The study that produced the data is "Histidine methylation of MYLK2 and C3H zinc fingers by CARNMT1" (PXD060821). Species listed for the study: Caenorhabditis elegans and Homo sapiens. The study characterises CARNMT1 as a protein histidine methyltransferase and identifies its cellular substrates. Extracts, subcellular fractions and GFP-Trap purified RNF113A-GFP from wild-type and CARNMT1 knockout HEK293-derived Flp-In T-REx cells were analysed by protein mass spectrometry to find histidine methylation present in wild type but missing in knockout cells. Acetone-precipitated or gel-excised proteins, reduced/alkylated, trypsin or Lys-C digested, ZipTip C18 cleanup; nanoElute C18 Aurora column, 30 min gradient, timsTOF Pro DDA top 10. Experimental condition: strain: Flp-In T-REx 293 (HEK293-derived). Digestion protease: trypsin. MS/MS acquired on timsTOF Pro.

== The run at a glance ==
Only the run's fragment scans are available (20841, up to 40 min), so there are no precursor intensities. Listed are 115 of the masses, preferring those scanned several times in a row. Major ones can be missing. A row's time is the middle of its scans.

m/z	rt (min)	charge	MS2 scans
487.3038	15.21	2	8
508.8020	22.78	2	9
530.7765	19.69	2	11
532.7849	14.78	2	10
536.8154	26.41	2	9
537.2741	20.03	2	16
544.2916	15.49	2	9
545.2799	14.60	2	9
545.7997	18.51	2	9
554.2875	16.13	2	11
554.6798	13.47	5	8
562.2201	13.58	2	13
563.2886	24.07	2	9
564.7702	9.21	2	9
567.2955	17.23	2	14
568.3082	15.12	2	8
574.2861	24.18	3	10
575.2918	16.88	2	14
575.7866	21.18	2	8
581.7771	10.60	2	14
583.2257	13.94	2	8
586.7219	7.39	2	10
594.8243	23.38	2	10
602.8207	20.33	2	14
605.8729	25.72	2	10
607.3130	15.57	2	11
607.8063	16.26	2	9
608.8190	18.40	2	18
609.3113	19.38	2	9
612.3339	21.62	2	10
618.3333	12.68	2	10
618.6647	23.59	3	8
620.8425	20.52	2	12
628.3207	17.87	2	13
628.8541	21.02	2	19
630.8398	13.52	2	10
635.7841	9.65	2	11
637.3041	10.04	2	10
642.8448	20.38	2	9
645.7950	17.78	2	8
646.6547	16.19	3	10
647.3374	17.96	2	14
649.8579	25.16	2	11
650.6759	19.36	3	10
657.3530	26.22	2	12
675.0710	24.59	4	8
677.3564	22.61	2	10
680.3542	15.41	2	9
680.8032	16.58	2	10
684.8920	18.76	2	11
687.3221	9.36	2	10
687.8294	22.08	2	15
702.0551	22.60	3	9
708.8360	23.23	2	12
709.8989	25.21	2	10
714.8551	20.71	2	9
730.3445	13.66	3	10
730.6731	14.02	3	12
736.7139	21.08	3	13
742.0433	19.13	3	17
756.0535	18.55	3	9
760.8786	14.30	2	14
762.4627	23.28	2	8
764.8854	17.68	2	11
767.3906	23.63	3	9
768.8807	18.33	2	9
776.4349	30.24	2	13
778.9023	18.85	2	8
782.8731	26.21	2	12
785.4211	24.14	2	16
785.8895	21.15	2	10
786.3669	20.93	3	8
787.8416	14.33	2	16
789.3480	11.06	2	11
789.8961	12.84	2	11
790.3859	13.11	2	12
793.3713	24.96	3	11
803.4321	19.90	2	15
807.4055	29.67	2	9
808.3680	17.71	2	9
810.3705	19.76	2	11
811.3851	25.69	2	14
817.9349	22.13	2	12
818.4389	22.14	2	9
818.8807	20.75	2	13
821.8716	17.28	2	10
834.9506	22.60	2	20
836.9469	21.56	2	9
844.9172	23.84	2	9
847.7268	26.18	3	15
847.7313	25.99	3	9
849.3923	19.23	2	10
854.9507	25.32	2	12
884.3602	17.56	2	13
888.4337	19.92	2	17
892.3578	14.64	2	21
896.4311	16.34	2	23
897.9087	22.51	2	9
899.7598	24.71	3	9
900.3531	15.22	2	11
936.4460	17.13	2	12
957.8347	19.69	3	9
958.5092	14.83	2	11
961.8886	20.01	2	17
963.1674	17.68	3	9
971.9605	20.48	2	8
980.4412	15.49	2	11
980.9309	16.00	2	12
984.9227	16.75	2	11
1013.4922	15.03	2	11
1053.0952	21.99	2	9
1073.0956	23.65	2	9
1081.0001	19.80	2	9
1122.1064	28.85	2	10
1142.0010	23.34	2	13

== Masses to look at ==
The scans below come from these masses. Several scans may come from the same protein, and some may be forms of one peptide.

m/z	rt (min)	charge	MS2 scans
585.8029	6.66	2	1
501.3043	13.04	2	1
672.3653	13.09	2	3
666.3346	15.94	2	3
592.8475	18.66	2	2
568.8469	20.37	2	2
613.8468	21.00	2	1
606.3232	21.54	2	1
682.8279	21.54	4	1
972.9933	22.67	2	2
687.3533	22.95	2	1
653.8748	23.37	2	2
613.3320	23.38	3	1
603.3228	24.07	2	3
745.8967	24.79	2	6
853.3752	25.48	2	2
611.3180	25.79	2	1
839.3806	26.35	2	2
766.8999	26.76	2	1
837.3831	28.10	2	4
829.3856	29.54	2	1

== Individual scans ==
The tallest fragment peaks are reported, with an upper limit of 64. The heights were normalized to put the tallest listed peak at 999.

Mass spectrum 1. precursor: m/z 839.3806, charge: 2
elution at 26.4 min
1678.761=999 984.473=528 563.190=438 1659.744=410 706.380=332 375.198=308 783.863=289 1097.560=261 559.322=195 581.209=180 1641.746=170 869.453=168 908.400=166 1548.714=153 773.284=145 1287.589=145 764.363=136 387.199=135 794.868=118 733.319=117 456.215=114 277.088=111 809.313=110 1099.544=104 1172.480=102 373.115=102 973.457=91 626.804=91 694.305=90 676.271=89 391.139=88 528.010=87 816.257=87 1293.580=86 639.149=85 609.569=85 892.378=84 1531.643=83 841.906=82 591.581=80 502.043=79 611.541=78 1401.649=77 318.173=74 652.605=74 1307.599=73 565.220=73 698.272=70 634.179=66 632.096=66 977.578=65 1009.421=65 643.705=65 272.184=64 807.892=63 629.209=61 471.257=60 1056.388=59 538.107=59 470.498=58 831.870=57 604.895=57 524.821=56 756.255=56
Proposed peptide: EM[Oxidation]NW[Trp->Kynurenin]LDYFALGGNK, very likely
Protein: Borealin (CDCA8, Q53HL2, Homo sapiens)
Annotated peaks:
- y3, 318.173
- y4, 375.198
- y6, 559.322
- y7, 706.380
- y8, 869.453
- y9, 984.473
- y10, 1097.560
- y13, 1548.714
- b2, 277.088
- b4, 581.209
- b6, 809.313
- b13, 1531.643
- y5-NH3, 471.257
- b3-H2O, 373.115
- b4-H2O, 563.190
- b5-H2O, 676.271
- b9-H2O, 1172.480

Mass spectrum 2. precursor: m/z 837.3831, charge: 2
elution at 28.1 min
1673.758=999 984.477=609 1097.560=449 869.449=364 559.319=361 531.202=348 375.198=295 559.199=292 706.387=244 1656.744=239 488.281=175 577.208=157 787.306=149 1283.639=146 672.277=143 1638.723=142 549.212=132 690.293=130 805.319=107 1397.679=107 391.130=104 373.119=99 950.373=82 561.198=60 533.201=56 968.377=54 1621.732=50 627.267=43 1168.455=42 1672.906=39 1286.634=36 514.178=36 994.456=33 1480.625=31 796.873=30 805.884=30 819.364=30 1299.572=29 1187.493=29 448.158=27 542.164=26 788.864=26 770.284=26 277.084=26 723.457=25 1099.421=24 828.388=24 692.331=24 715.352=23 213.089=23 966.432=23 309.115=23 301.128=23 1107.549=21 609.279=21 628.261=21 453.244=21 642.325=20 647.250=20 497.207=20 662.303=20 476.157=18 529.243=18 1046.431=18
Compared with scan 1, the neutral mass is about 3.99 Da lighter. Shared peaks include that scan's b2, y4, y6, y7, y8, y9 and y10. Shifted by that mass: scan 1's b4 to 577.208, b6 to 805.319.
Proposed peptide: EM[Oxidation]NWLDYFALGGNK, near certain
Protein: Borealin (CDCA8, Q53HL2, Homo sapiens)
Annotated peaks:
- y4, 375.198
- y5, 488.281
- y6, 559.319
- y7, 706.387
- y8, 869.449
- y9, 984.477
- y10, 1097.560
- y11, 1283.639
- y11(2+), 642.325
- y12, 1397.679
- b2, 277.084
- b3, 391.130
- b4, 577.208
- b5, 690.293
- b6, 805.319
- b7, 968.377
- b10, 1299.572
- b3-H2O, 373.119
- b4-H2O, 559.199
- b5-H2O, 672.277
- b6-H2O, 787.306
- b7-H2O, 950.373
- a4, 549.212
- precursor-H2O(2+), 828.388
- precursor, 1673.758
- internal-NW, 301.128
- internal-NWLD, 529.243

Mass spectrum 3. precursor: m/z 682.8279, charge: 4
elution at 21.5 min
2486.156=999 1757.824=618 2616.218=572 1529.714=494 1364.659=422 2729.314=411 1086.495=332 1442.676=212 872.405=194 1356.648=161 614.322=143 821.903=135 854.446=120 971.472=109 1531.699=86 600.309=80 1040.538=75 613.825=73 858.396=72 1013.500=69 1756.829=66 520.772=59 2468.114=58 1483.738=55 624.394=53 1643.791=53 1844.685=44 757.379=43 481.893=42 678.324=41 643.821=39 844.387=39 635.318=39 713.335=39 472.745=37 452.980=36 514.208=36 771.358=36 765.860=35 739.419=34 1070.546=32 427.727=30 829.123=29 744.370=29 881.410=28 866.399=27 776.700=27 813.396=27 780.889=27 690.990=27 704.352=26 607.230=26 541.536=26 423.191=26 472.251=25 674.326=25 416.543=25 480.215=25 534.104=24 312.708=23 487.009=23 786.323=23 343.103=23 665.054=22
Proposed peptide: LEEDRQSLDLSSEWWDDKLHAR, near certain
Protein: Breast cancer metastasis-suppressor 1 (BRMS1, Q9HCU9, Homo sapiens)
Annotated peaks:
- y5, 624.394
- y6, 739.419
- y7, 854.446
- y7(2+), 427.727
- y8, 1040.538
- y8(2+), 520.772
- y10(2+), 678.324
- y11, 1442.676
- y12, 1529.714
- y13(2+), 821.903
- y14, 1757.824
- y20, 2486.156
- y21(3+), 872.405
- b6, 771.358
- b7, 858.396
- b8, 971.472
- b9, 1086.495
- b10(2+), 600.309
- b11(2+), 643.821
- y11-NH3(2+), 713.335
- y13-NH3(2+), 813.396
- y20-H2O, 2468.114
- b12-NH3, 1356.648

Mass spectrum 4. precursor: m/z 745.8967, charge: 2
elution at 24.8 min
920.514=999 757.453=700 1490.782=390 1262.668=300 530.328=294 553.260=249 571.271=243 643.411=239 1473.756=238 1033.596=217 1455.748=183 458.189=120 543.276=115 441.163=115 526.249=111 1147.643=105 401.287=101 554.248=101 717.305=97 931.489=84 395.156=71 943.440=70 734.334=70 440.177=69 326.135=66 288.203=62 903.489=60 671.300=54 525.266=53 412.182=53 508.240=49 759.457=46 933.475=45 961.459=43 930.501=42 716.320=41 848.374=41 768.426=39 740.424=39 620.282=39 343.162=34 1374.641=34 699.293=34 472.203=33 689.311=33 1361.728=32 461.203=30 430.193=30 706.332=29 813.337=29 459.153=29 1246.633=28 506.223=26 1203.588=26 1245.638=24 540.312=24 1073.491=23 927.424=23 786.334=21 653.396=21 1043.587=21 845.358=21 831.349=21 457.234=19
Proposed peptide: EVDNLYNIEILR, near certain
Protein: Borealin (CDCA8, Q53HL2, Homo sapiens)
Annotated peaks:
- y2, 288.203
- y3, 401.287
- y4, 530.328
- y5, 643.411
- y6, 757.453
- y7, 920.514
- y8, 1033.596
- y9, 1147.643
- y10, 1262.668
- y11, 1361.728
- b4, 458.189
- b5, 571.271
- b6, 734.334
- b7, 848.374
- b8, 961.459
- b10, 1203.588
- y6-NH3, 740.424
- y7-NH3, 903.489
- y10-NH3, 1245.638
- b3-H2O, 326.135
- b4-H2O, 440.177
- b4-NH3, 441.163
- b5-H2O, 553.260
- b5-NH3, 554.248
- b6-H2O, 716.320
- b6-NH3, 717.305
- b7-NH3, 831.349
- b8-H2O, 943.440
- a4, 430.193
- a5, 543.276
- precursor, 1490.782
- internal-DNL, 343.162
- internal-DNLY, 506.223
- y10-NH3+i, 1246.633

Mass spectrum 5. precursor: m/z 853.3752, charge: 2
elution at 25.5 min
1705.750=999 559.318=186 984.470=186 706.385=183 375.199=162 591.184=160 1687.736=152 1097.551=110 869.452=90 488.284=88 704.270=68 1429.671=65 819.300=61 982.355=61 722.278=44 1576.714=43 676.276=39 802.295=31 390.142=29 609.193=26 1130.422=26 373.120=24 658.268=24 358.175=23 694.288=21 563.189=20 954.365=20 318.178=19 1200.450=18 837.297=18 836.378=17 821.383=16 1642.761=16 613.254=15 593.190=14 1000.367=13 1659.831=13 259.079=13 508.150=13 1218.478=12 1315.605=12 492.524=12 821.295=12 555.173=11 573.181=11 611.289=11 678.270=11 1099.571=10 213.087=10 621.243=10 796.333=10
Against scan 2, the neutral mass is about 31.98 Da heavier. Shared peaks include scan 2's y4, y5, y6, y7, y8, y9 and y10. Moved by the same mass: scan 2's b4 to 609.193, b5 to 722.278, b6 to 837.297, b7 to 1000.367, y12 to 1429.671.
Proposed peptide: EM[Oxidation]NW[Dioxidation]LDYFALGGNK, very likely
Protein: Borealin (CDCA8, Q53HL2, Homo sapiens)
Annotated peaks:
- y3, 318.178
- y4, 375.199
- y5, 488.284
- y6, 559.318
- y7, 706.385
- y8, 869.452
- y9, 984.470
- y10, 1097.551
- y12, 1429.671
- y13, 1576.714
- b4, 609.193
- b5, 722.278
- b6, 837.297
- b7, 1000.367
- b9, 1218.478
- y4-NH3, 358.175
- b2-CH4SO, 213.087
- b2-H2O, 259.079
- b3-H2O, 373.120
- b4-H2O, 591.184
- b5-H2O, 704.270
- b6-H2O, 819.300
- b7-H2O, 982.355
- b8-NH3, 1130.422
- b9-H2O, 1200.450
- a5, 694.288
- precursor-CH4SO(2+), 821.383
- precursor, 1705.750

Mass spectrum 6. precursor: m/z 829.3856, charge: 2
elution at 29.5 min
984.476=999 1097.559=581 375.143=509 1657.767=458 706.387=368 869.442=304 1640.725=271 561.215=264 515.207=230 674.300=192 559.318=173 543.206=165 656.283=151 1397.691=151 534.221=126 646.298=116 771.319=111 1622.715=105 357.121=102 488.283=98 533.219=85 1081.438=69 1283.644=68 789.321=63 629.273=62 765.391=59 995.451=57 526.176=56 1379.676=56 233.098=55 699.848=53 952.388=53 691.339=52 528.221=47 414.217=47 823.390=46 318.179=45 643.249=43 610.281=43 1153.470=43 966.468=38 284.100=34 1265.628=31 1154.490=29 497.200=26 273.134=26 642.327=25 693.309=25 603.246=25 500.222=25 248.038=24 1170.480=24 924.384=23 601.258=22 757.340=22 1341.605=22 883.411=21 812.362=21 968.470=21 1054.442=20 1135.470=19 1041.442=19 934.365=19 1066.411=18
Compared with scan 2, the neutral mass is about 16.00 Da lighter. The peaks in common include that scan's y6, y7, y8, y9, y10, y11, y11(2+) and y12. Moved by the same mass: scan 2's b4 to 561.215, b5 to 674.300, b6 to 789.321, b7 to 952.388.
Proposed peptide: EMNWLDYFALGGNK, near certain
Protein: Borealin (CDCA8, Q53HL2, Homo sapiens)
Annotated peaks:
- y3, 318.179
- y5, 488.283
- y6, 559.318
- y7, 706.387
- y8, 869.442
- y9, 984.476
- y10, 1097.559
- y11, 1283.644
- y11(2+), 642.327
- y12, 1397.691
- b4, 561.215
- b5, 674.300
- b6, 789.321
- b7, 952.388
- b9, 1170.480
- y9-H2O, 966.468
- y11-H2O, 1265.628
- y12-H2O, 1379.676
- b3-H2O, 357.121
- b4-H2O, 543.206
- b5-H2O, 656.283
- b6-H2O, 771.319
- b7-H2O, 934.365
- b8-H2O, 1081.438
- b9-NH3, 1153.470
- a2, 233.098
- a4, 533.219
- a5, 646.298
- precursor, 1657.767
- internal-NWL, 414.217
- internal-DYFA, 497.200

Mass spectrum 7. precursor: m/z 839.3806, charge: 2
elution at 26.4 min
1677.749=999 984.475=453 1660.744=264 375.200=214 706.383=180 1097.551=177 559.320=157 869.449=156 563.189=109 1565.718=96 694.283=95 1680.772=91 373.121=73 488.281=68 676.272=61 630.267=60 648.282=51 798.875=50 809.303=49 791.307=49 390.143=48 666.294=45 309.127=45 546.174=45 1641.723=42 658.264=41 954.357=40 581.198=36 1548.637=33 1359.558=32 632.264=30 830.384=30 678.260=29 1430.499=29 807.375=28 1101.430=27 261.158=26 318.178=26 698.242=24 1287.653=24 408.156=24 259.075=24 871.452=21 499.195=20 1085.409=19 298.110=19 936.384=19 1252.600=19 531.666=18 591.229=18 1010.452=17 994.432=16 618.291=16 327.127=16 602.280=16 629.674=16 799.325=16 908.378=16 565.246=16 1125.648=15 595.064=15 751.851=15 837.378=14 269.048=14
Same precursor as scan 1 and at about the same time. The peaks in common include that scan's b6, y3, y4, y6, y7, y8, y9 and y10.
Proposed peptide: EM[Oxidation]NW[Trp->Kynurenin]LDYFALGGNK, very likely
Protein: Borealin (CDCA8, Q53HL2, Homo sapiens)
Annotated peaks:
- y2, 261.158
- y3, 318.178
- y4, 375.200
- y5, 488.281
- y6, 559.320
- y7, 706.383
- y8, 869.449
- y9, 984.475
- y10, 1097.551
- y11, 1287.653
- b4, 581.198
- b5, 694.283
- b6, 809.303
- b2-H2O, 259.075
- b3-CH4SO, 327.127
- b3-H2O, 373.121
- b4-H2O, 563.189
- b5-H2O, 676.272
- b6-H2O, 791.307
- b7-CH4SO, 908.378
- b7-H2O, 954.357
- b8-H2O, 1101.430
- a5, 666.294
- precursor-CH4SO(2+), 807.375
- precursor-H2O(2+), 830.384
- precursor, 1677.749
- internal-M[Oxidation]NW[Trp->Kynurenin]L, 565.246

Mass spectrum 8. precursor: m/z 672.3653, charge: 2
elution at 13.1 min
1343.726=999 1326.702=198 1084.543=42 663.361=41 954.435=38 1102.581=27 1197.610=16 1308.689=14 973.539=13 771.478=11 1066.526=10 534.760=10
Proposed peptide: QIESDRQNLLK, very likely
Protein: Borealin (CDCA8, Q53HL2, Homo sapiens)
Annotated peaks:
- y6, 771.478
- y8, 973.539
- y9, 1102.581
- b9, 1084.543
- b10, 1197.610
- b8-NH3, 954.435
- b9-H2O, 1066.526
- precursor-H2O(2+), 663.361
- precursor, 1343.726

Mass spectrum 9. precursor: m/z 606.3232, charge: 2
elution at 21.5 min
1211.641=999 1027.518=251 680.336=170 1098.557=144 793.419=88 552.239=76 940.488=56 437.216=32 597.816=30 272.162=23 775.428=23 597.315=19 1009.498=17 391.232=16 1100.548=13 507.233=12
Proposed peptide: LASFLKDFDR, near certain
Protein: Borealin (CDCA8, Q53HL2, Homo sapiens)
Annotated peaks:
- y3, 437.216
- y4, 552.239
- y5, 680.336
- y6, 793.419
- y7, 940.488
- y8, 1027.518
- y9, 1098.557
- b3, 272.162
- b7, 775.428
- y8-H2O, 1009.498
- precursor-H2O(2+), 597.315
- precursor-NH3(2+), 597.816
- precursor, 1211.641

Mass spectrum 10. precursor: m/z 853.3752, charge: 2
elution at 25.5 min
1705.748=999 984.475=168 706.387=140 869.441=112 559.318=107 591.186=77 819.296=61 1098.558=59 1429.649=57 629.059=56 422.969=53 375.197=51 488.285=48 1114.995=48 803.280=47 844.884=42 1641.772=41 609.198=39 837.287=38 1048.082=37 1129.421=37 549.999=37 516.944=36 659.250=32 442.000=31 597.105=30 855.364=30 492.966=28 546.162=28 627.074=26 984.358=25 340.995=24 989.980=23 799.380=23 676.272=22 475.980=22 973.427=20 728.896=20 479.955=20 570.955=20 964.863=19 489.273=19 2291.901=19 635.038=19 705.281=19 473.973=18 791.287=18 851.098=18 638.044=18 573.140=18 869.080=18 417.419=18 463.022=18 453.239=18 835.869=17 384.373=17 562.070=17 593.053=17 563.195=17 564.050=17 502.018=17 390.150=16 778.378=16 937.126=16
The same precursor as scan 5 and at about the same time. Shared peaks include that scan's b4, y4, y5, y6, y7, y8, y9 and y12.
Proposed peptide: EM[Oxidation]NW[Dioxidation]LDYFALGGNK, very likely
Protein: Borealin (CDCA8, Q53HL2, Homo sapiens)
Annotated peaks:
- y4, 375.197
- y5, 488.285
- y6, 559.318
- y7, 706.387
- y8, 869.441
- y9, 984.475
- y12, 1429.649
- b4, 609.198
- b4-H2O, 591.186
- b6-H2O, 819.296
- b8-H2O, 1129.421
- precursor, 1705.748

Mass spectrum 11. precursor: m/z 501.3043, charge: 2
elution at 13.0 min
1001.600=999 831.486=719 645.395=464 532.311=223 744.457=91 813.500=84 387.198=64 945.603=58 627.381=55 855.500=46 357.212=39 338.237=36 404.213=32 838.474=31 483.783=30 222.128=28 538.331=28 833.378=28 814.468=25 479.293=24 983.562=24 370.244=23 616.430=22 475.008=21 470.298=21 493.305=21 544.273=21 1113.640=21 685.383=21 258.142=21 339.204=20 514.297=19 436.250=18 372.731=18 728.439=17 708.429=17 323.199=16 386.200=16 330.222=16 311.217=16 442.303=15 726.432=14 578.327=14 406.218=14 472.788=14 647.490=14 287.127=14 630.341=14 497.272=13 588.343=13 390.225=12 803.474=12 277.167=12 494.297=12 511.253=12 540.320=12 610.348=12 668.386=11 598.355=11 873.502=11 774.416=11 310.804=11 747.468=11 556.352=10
Proposed peptide: GLSVLKQEK, near certain
Protein: Isoform 2 of Vesicle-associated membrane protein-associated protein A (VAPA, Q9P0L0-2, Homo sapiens)
Annotated peaks:
- y3, 404.213
- y4, 532.311
- y5, 645.395
- y5(2+), 323.199
- y6, 744.457
- y6(2+), 372.731
- y7, 831.486
- y8(2+), 472.788
- b3, 258.142
- b4, 357.212
- b5, 470.298
- b8, 855.500
- y3-H2O, 386.200
- y4-H2O, 514.297
- y5-H2O, 627.381
- y7-NH3, 814.468
- b4-H2O, 339.204
- b7-H2O, 708.429
- b8-NH3, 838.474
- a5, 442.303
- precursor, 1001.600
- internal-LKQ, 370.244

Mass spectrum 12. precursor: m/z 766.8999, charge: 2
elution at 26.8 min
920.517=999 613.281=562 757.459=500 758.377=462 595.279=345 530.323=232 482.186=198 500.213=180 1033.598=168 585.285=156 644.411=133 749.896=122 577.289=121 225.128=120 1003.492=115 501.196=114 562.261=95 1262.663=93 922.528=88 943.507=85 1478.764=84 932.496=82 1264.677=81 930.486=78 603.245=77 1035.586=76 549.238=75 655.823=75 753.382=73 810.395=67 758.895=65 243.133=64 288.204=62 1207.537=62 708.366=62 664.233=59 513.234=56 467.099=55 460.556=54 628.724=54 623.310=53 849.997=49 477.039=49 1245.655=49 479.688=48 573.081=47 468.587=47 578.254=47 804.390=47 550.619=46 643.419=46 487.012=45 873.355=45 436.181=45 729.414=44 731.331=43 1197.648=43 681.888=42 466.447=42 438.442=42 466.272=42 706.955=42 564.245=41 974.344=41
Relative to scan 4, the neutral mass is about 42.01 Da heavier. Shared peaks include scan 4's y2, y4, y5, y6, y7, y8 and y10. Shifted by that mass: that scan's b5 to 613.281.
Proposed peptide: [Acetyl]-EVDNLYNIEILR, likely
Protein: Borealin (CDCA8, Q53HL2, Homo sapiens), if the peptide is right
Annotated peaks:
- y2, 288.204
- y4, 530.323
- y5, 643.419
- y6, 757.459
- y7, 920.517
- y8, 1033.598
- y10, 1262.663
- b5, 613.281
- b8, 1003.492
- y10-NH3, 1245.655
- b4-H2O, 482.186
- b5-H2O, 595.279
- b7-NH3, 873.355
- a2, 243.133
- a5, 585.285
- precursor-NH3(2+), 758.377

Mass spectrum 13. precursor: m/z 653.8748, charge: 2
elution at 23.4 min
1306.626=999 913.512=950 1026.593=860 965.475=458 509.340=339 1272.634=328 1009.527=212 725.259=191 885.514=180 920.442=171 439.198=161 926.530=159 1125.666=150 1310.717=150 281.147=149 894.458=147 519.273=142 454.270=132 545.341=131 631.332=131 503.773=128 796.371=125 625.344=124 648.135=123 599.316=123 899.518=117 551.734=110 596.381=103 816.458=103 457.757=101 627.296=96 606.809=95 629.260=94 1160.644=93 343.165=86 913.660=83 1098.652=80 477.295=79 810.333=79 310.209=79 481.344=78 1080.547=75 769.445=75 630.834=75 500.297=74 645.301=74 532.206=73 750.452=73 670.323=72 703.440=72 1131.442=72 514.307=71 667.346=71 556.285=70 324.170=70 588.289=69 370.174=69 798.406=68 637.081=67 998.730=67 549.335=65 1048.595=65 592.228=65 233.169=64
Proposed peptide: KAPLVSGPYIVY, near certain
Protein: Breast cancer metastasis-suppressor 1 (BRMS1, Q9HCU9, Homo sapiens)
Annotated peaks:
- y2, 281.147
- y7, 798.406
- b5, 509.340
- b6, 596.381
- b8, 750.452
- b9, 913.512
- b10, 1026.593
- b11, 1125.666
- y11-H2O, 1160.644
- a9, 885.514

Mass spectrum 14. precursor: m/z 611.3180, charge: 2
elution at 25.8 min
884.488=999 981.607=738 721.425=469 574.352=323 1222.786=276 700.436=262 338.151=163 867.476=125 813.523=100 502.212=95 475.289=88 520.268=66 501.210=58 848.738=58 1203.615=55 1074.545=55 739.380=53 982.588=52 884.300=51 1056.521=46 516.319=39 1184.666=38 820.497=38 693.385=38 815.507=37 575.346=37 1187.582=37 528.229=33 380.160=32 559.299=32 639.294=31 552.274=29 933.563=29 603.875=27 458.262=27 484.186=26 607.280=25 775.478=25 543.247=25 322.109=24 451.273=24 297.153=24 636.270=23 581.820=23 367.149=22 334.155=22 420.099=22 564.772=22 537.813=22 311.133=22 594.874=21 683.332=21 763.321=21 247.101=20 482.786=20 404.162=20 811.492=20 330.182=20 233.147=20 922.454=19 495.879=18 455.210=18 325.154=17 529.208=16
Proposed peptide: FW[Trp->Kynurenin]YFVSQLK, very likely
Protein: Large ribosomal subunit protein eL20 (RPL18A, Q02543, Homo sapiens)
Annotated peaks:
- y4, 475.289
- y5, 574.352
- y6, 721.425
- y7, 884.488
- y8, 1074.545
- b2, 338.151
- b3, 501.210
- y4-NH3, 458.262
- y7-NH3, 867.476

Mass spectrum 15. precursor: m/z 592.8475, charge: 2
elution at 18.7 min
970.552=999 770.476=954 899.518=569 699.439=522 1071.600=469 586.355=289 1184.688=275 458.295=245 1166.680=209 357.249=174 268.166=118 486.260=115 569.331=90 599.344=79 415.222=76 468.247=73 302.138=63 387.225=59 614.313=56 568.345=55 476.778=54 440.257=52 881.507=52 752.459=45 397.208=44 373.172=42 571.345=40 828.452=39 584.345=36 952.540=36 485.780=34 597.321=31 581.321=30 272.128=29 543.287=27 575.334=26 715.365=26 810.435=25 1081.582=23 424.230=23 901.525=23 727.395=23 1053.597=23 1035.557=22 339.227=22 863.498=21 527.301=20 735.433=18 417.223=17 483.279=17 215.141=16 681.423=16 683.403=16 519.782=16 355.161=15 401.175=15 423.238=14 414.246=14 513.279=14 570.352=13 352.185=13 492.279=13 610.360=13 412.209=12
Proposed peptide: LTAEAIQTPLK, near certain
Protein: Borealin (CDCA8, Q53HL2, Homo sapiens)
Annotated peaks:
- y3, 357.249
- y4, 458.295
- y5, 586.355
- y6, 699.439
- y7, 770.476
- y8, 899.518
- y9, 970.552
- y9(2+), 485.780
- y10, 1071.600
- b2, 215.141
- b4, 415.222
- b5, 486.260
- b6, 599.344
- b7, 727.395
- b8, 828.452
- y5-H2O, 568.345
- y5-NH3, 569.331
- y6-H2O, 681.423
- y7-H2O, 752.459
- y8-H2O, 881.507
- y9-H2O, 952.540
- y9-H2O(2+), 476.778
- y10-H2O, 1053.597
- y10-H2O(2+), 527.301
- b3-H2O, 268.166
- b4-H2O, 397.208
- b5-H2O, 468.247
- b6-H2O, 581.321
- b8-H2O, 810.435
- a4, 387.225
- a6, 571.345
- precursor-NH3(2+), 584.345
- precursor, 1184.688
- internal-TAEA, 373.172

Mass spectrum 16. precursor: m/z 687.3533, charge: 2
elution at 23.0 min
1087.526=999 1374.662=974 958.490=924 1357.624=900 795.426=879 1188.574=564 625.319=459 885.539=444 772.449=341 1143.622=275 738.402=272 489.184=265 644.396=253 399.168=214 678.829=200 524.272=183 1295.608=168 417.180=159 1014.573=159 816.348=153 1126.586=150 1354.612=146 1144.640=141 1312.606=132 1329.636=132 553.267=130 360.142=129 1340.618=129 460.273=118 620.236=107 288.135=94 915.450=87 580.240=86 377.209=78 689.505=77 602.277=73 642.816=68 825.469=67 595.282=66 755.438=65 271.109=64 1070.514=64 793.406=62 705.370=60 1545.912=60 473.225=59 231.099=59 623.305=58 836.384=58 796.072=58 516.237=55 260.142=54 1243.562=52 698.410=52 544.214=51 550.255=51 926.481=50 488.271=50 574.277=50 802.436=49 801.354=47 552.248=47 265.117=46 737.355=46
Proposed peptide: TEEELQAILEAK, very likely
Protein: Suppressor of SWI4 1 homolog (PPAN, Q9NQ55, Homo sapiens)
Annotated peaks:
- y4, 460.273
- y6, 644.396
- y7, 772.449
- y8, 885.539
- y9, 1014.573
- y10, 1143.622
- b2, 231.099
- b3, 360.142
- b4, 489.184
- b5, 602.277
- b7, 801.354
- y7-NH3, 755.438
- y10-NH3, 1126.586
Apparently also in the isolation window: WTEYGLTFTEK, 2+, precursor 687.83. Ions: b2 288.135, y4 524.272, b4 580.240, y5 625.319, y6 738.402, y7 795.426, y8 958.490, y9 1087.526, y10 1188.574

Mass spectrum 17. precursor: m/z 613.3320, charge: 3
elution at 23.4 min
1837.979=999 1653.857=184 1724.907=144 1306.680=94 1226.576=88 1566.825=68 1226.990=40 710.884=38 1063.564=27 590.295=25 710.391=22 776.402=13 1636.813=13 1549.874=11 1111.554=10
Compared with scan 9, this peptide measures about 626.34 Da heavier. Shifted by that mass: that scan's y3 to 1063.564 (y8 here), y5 to 1306.680 (y10 here), y7 to 1566.825 (y12 here), y8 to 1653.857 (y13 here), y9 to 1724.907 (y14 here).
Proposed peptide: LASFLKDFDREVEIR, very likely
Protein: Borealin (CDCA8, Q53HL2, Homo sapiens)
Annotated peaks:
- y8, 1063.564
- y10, 1306.680
- y11(2+), 710.391
- y12, 1566.825
- y13, 1653.857
- y14, 1724.907
- y13-NH3, 1636.813
- precursor, 1837.979

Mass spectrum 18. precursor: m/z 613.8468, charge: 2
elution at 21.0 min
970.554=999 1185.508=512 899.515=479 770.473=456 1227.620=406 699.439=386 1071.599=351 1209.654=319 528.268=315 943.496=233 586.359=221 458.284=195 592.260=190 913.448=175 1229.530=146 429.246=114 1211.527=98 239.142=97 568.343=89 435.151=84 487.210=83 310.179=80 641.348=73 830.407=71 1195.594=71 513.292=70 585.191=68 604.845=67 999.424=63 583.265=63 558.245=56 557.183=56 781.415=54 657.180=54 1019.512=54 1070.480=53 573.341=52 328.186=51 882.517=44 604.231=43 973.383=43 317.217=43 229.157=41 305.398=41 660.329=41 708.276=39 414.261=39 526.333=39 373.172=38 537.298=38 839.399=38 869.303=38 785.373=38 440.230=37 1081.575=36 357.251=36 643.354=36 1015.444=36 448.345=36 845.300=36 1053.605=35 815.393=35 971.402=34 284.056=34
Relative to scan 15, this peptide measures about 42.00 Da heavier. The peaks in common include that scan's y3, y5, y6, y7, y8, y9 and y10. Shifted by that mass: that scan's b5 to 528.268, b6 to 641.348.
Proposed peptide: [Acetyl]-LTAEAIQTPLK, likely
Protein: Borealin (CDCA8, Q53HL2, Homo sapiens), if the peptide is right
Annotated peaks:
- y3, 357.251
- y5, 586.359
- y6, 699.439
- y7, 770.473
- y8, 899.515
- y9, 970.554
- y10, 1071.599
- b3, 328.186
- b5, 528.268
- b6, 641.348
- y5-H2O, 568.343
- y10-H2O, 1053.605
- b2-H2O, 239.142
- b3-H2O, 310.179
- a2, 229.157
- precursor-H2O(2+), 604.845
- internal-TAEA, 373.172

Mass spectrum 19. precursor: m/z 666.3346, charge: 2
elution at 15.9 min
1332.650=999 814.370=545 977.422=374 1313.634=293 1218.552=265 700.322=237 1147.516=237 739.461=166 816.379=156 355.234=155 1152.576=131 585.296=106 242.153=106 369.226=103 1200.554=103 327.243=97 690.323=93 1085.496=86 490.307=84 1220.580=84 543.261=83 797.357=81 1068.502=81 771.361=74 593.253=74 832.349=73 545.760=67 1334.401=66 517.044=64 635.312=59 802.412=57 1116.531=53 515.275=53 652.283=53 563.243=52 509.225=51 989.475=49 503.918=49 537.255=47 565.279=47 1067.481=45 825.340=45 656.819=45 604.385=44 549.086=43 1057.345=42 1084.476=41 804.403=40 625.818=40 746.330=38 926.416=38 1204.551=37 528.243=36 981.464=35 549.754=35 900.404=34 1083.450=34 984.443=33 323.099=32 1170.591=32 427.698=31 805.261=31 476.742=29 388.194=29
Proposed peptide: IAGLYNDSEPPR, near certain
Protein: SAGA-associated factor 29 (SGF29, Q96ES7, Homo sapiens)
Annotated peaks:
- y3, 369.226
- y5, 585.296
- y6, 700.322
- y7, 814.370
- y8, 977.422
- y9(2+), 545.760
- y10, 1147.516
- y11, 1218.552
- b3, 242.153
- b4, 355.234
- y7-NH3, 797.357
- y9-NH3(2+), 537.255
- y11-H2O, 1200.554
- b8-H2O, 816.379

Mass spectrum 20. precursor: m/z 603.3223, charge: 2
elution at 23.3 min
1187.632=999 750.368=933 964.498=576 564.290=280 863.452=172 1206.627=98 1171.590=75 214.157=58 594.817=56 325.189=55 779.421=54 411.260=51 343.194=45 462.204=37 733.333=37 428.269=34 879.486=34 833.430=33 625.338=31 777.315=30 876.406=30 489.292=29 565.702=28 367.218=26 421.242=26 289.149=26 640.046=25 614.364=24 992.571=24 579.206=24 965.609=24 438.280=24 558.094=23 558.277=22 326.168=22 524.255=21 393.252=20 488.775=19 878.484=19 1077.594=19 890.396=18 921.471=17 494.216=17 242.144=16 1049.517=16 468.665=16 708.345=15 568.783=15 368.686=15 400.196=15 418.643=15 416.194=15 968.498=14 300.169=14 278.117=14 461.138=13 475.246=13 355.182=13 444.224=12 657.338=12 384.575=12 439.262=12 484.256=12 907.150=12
Proposed peptide: QITIWFQNR, near certain
Protein: Homeobox protein Hox-B13 (HOXB13, Q92826, Homo sapiens)
Annotated peaks:
- y4, 564.290
- y5, 750.368
- y6, 863.452
- y7, 964.498
- y8, 1077.594
- b3, 343.194
- y3-NH3, 400.196
- y5-NH3, 733.333
- b3-H2O, 325.189
- b3-NH3, 326.168
- b5-NH3, 625.338
- a2, 214.157
- precursor-NH3(2+), 594.817
- internal-IW, 300.169

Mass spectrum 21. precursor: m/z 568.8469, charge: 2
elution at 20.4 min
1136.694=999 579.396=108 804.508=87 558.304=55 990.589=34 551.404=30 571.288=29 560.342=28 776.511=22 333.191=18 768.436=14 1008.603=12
Proposed peptide: RVIPLPQWK, near certain
Protein: SAGA-associated factor 29 (SGF29, Q96ES7, Homo sapiens)
Annotated peaks:
- y2, 333.191
- y4, 558.304
- y6, 768.436
- b5, 579.396
- b7, 804.508
- b8, 990.589
- a5, 551.404
- a7, 776.511
- precursor-NH3(2+), 560.342
- precursor, 1136.694

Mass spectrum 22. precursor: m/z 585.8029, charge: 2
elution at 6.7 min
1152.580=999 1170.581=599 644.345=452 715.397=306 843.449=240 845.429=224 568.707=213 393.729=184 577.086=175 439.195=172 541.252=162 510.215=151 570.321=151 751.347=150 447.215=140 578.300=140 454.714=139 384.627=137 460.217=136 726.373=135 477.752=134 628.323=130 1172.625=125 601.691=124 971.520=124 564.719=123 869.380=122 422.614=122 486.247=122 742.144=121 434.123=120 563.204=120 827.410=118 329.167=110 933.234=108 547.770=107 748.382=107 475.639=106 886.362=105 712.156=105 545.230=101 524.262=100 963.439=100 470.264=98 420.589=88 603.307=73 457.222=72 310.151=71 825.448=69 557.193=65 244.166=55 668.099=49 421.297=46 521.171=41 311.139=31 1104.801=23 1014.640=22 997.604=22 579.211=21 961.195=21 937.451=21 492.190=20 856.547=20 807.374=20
Proposed peptide: QAQQAQNVQR, likely
Protein: Suppressor of SWI4 1 homolog (PPAN, Q9NQ55, Homo sapiens), if the peptide is right
Annotated peaks:
- y5, 644.345
- y6, 715.397
- y7, 843.449
- y8, 971.520
- y8(2+), 486.247
- y8-NH3(2+), 477.752
- b3-H2O, 310.151
- b3-NH3, 311.139
- b4-NH3, 439.195
- b7-H2O, 751.347

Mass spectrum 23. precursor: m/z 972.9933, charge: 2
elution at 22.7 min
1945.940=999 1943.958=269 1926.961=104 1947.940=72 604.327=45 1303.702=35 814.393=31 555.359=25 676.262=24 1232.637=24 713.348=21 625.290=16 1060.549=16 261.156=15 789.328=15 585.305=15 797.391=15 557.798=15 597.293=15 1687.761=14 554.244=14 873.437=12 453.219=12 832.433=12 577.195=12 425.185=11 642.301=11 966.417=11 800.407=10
Proposed peptide: QALEEAATADLDITEINK, very likely
Protein: Borealin (CDCA8, Q53HL2, Homo sapiens)
Annotated peaks:
- y2, 261.156
- y5, 604.327
- y7, 832.433
- y9, 1060.549
- y11, 1232.637
- y16(2+), 873.437
- b6, 642.301
- b7, 713.348
- b8, 814.393
- b5-NH3, 554.244
- b6-NH3, 625.290

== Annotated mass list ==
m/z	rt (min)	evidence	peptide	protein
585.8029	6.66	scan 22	QAQQAQNVQR (uncertain)	PPAN, if the peptide is right
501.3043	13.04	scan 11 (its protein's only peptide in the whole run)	GLSVLKQEK	VAPA (rests on one peptide)
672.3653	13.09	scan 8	QIESDRQNLLK	CDCA8
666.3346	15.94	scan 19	IAGLYNDSEPPR	SGF29
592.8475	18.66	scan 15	LTAEAIQTPLK	CDCA8
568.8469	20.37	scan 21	RVIPLPQWK	SGF29
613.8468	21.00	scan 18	[Acetyl]-LTAEAIQTPLK (uncertain)	CDCA8, if the peptide is right
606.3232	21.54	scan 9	LASFLKDFDR	CDCA8
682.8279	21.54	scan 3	LEEDRQSLDLSSEWWDDKLHAR	BRMS1
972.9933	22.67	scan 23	QALEEAATADLDITEINK	CDCA8
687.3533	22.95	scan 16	TEEELQAILEAK	PPAN
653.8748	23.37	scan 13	KAPLVSGPYIVY	BRMS1
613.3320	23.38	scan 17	LASFLKDFDREVEIR	CDCA8
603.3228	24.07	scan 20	QITIWFQNR	HOXB13
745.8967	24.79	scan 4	EVDNLYNIEILR	CDCA8
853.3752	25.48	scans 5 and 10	EM[Oxidation]NW[Dioxidation]LDYFALGGNK	CDCA8
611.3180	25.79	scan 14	FW[Trp->Kynurenin]YFVSQLK	RPL18A
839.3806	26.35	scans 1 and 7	EM[Oxidation]NW[Trp->Kynurenin]LDYFALGGNK	CDCA8
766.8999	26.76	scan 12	[Acetyl]-EVDNLYNIEILR (uncertain)	CDCA8, if the peptide is right
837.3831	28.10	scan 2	EM[Oxidation]NWLDYFALGGNK	CDCA8
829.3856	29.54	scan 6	EMNWLDYFALGGNK	CDCA8

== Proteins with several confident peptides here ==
- Scans 1, 2, 4, 5, 6, 7, 8, 9, 10, 15, 17 and 23: 7 peptides of Borealin (CDCA8, Q53HL2, Homo sapiens). These scans cover residues 21-35, 38-60 and 67-109 of its 280 residues. Scans 12 and 18 may belong here too.
- Scans 3 and 13: 2 peptides of Breast cancer metastasis-suppressor 1 (BRMS1, Q9HCU9, Homo sapiens). These scans cover residues 167-188 and 204-215 of its 246 residues.
- Scans 19 and 21: 2 peptides of SAGA-associated factor 29 (SGF29, Q96ES7, Homo sapiens). These scans cover residues 100-111 and 209-217 of its 293 residues.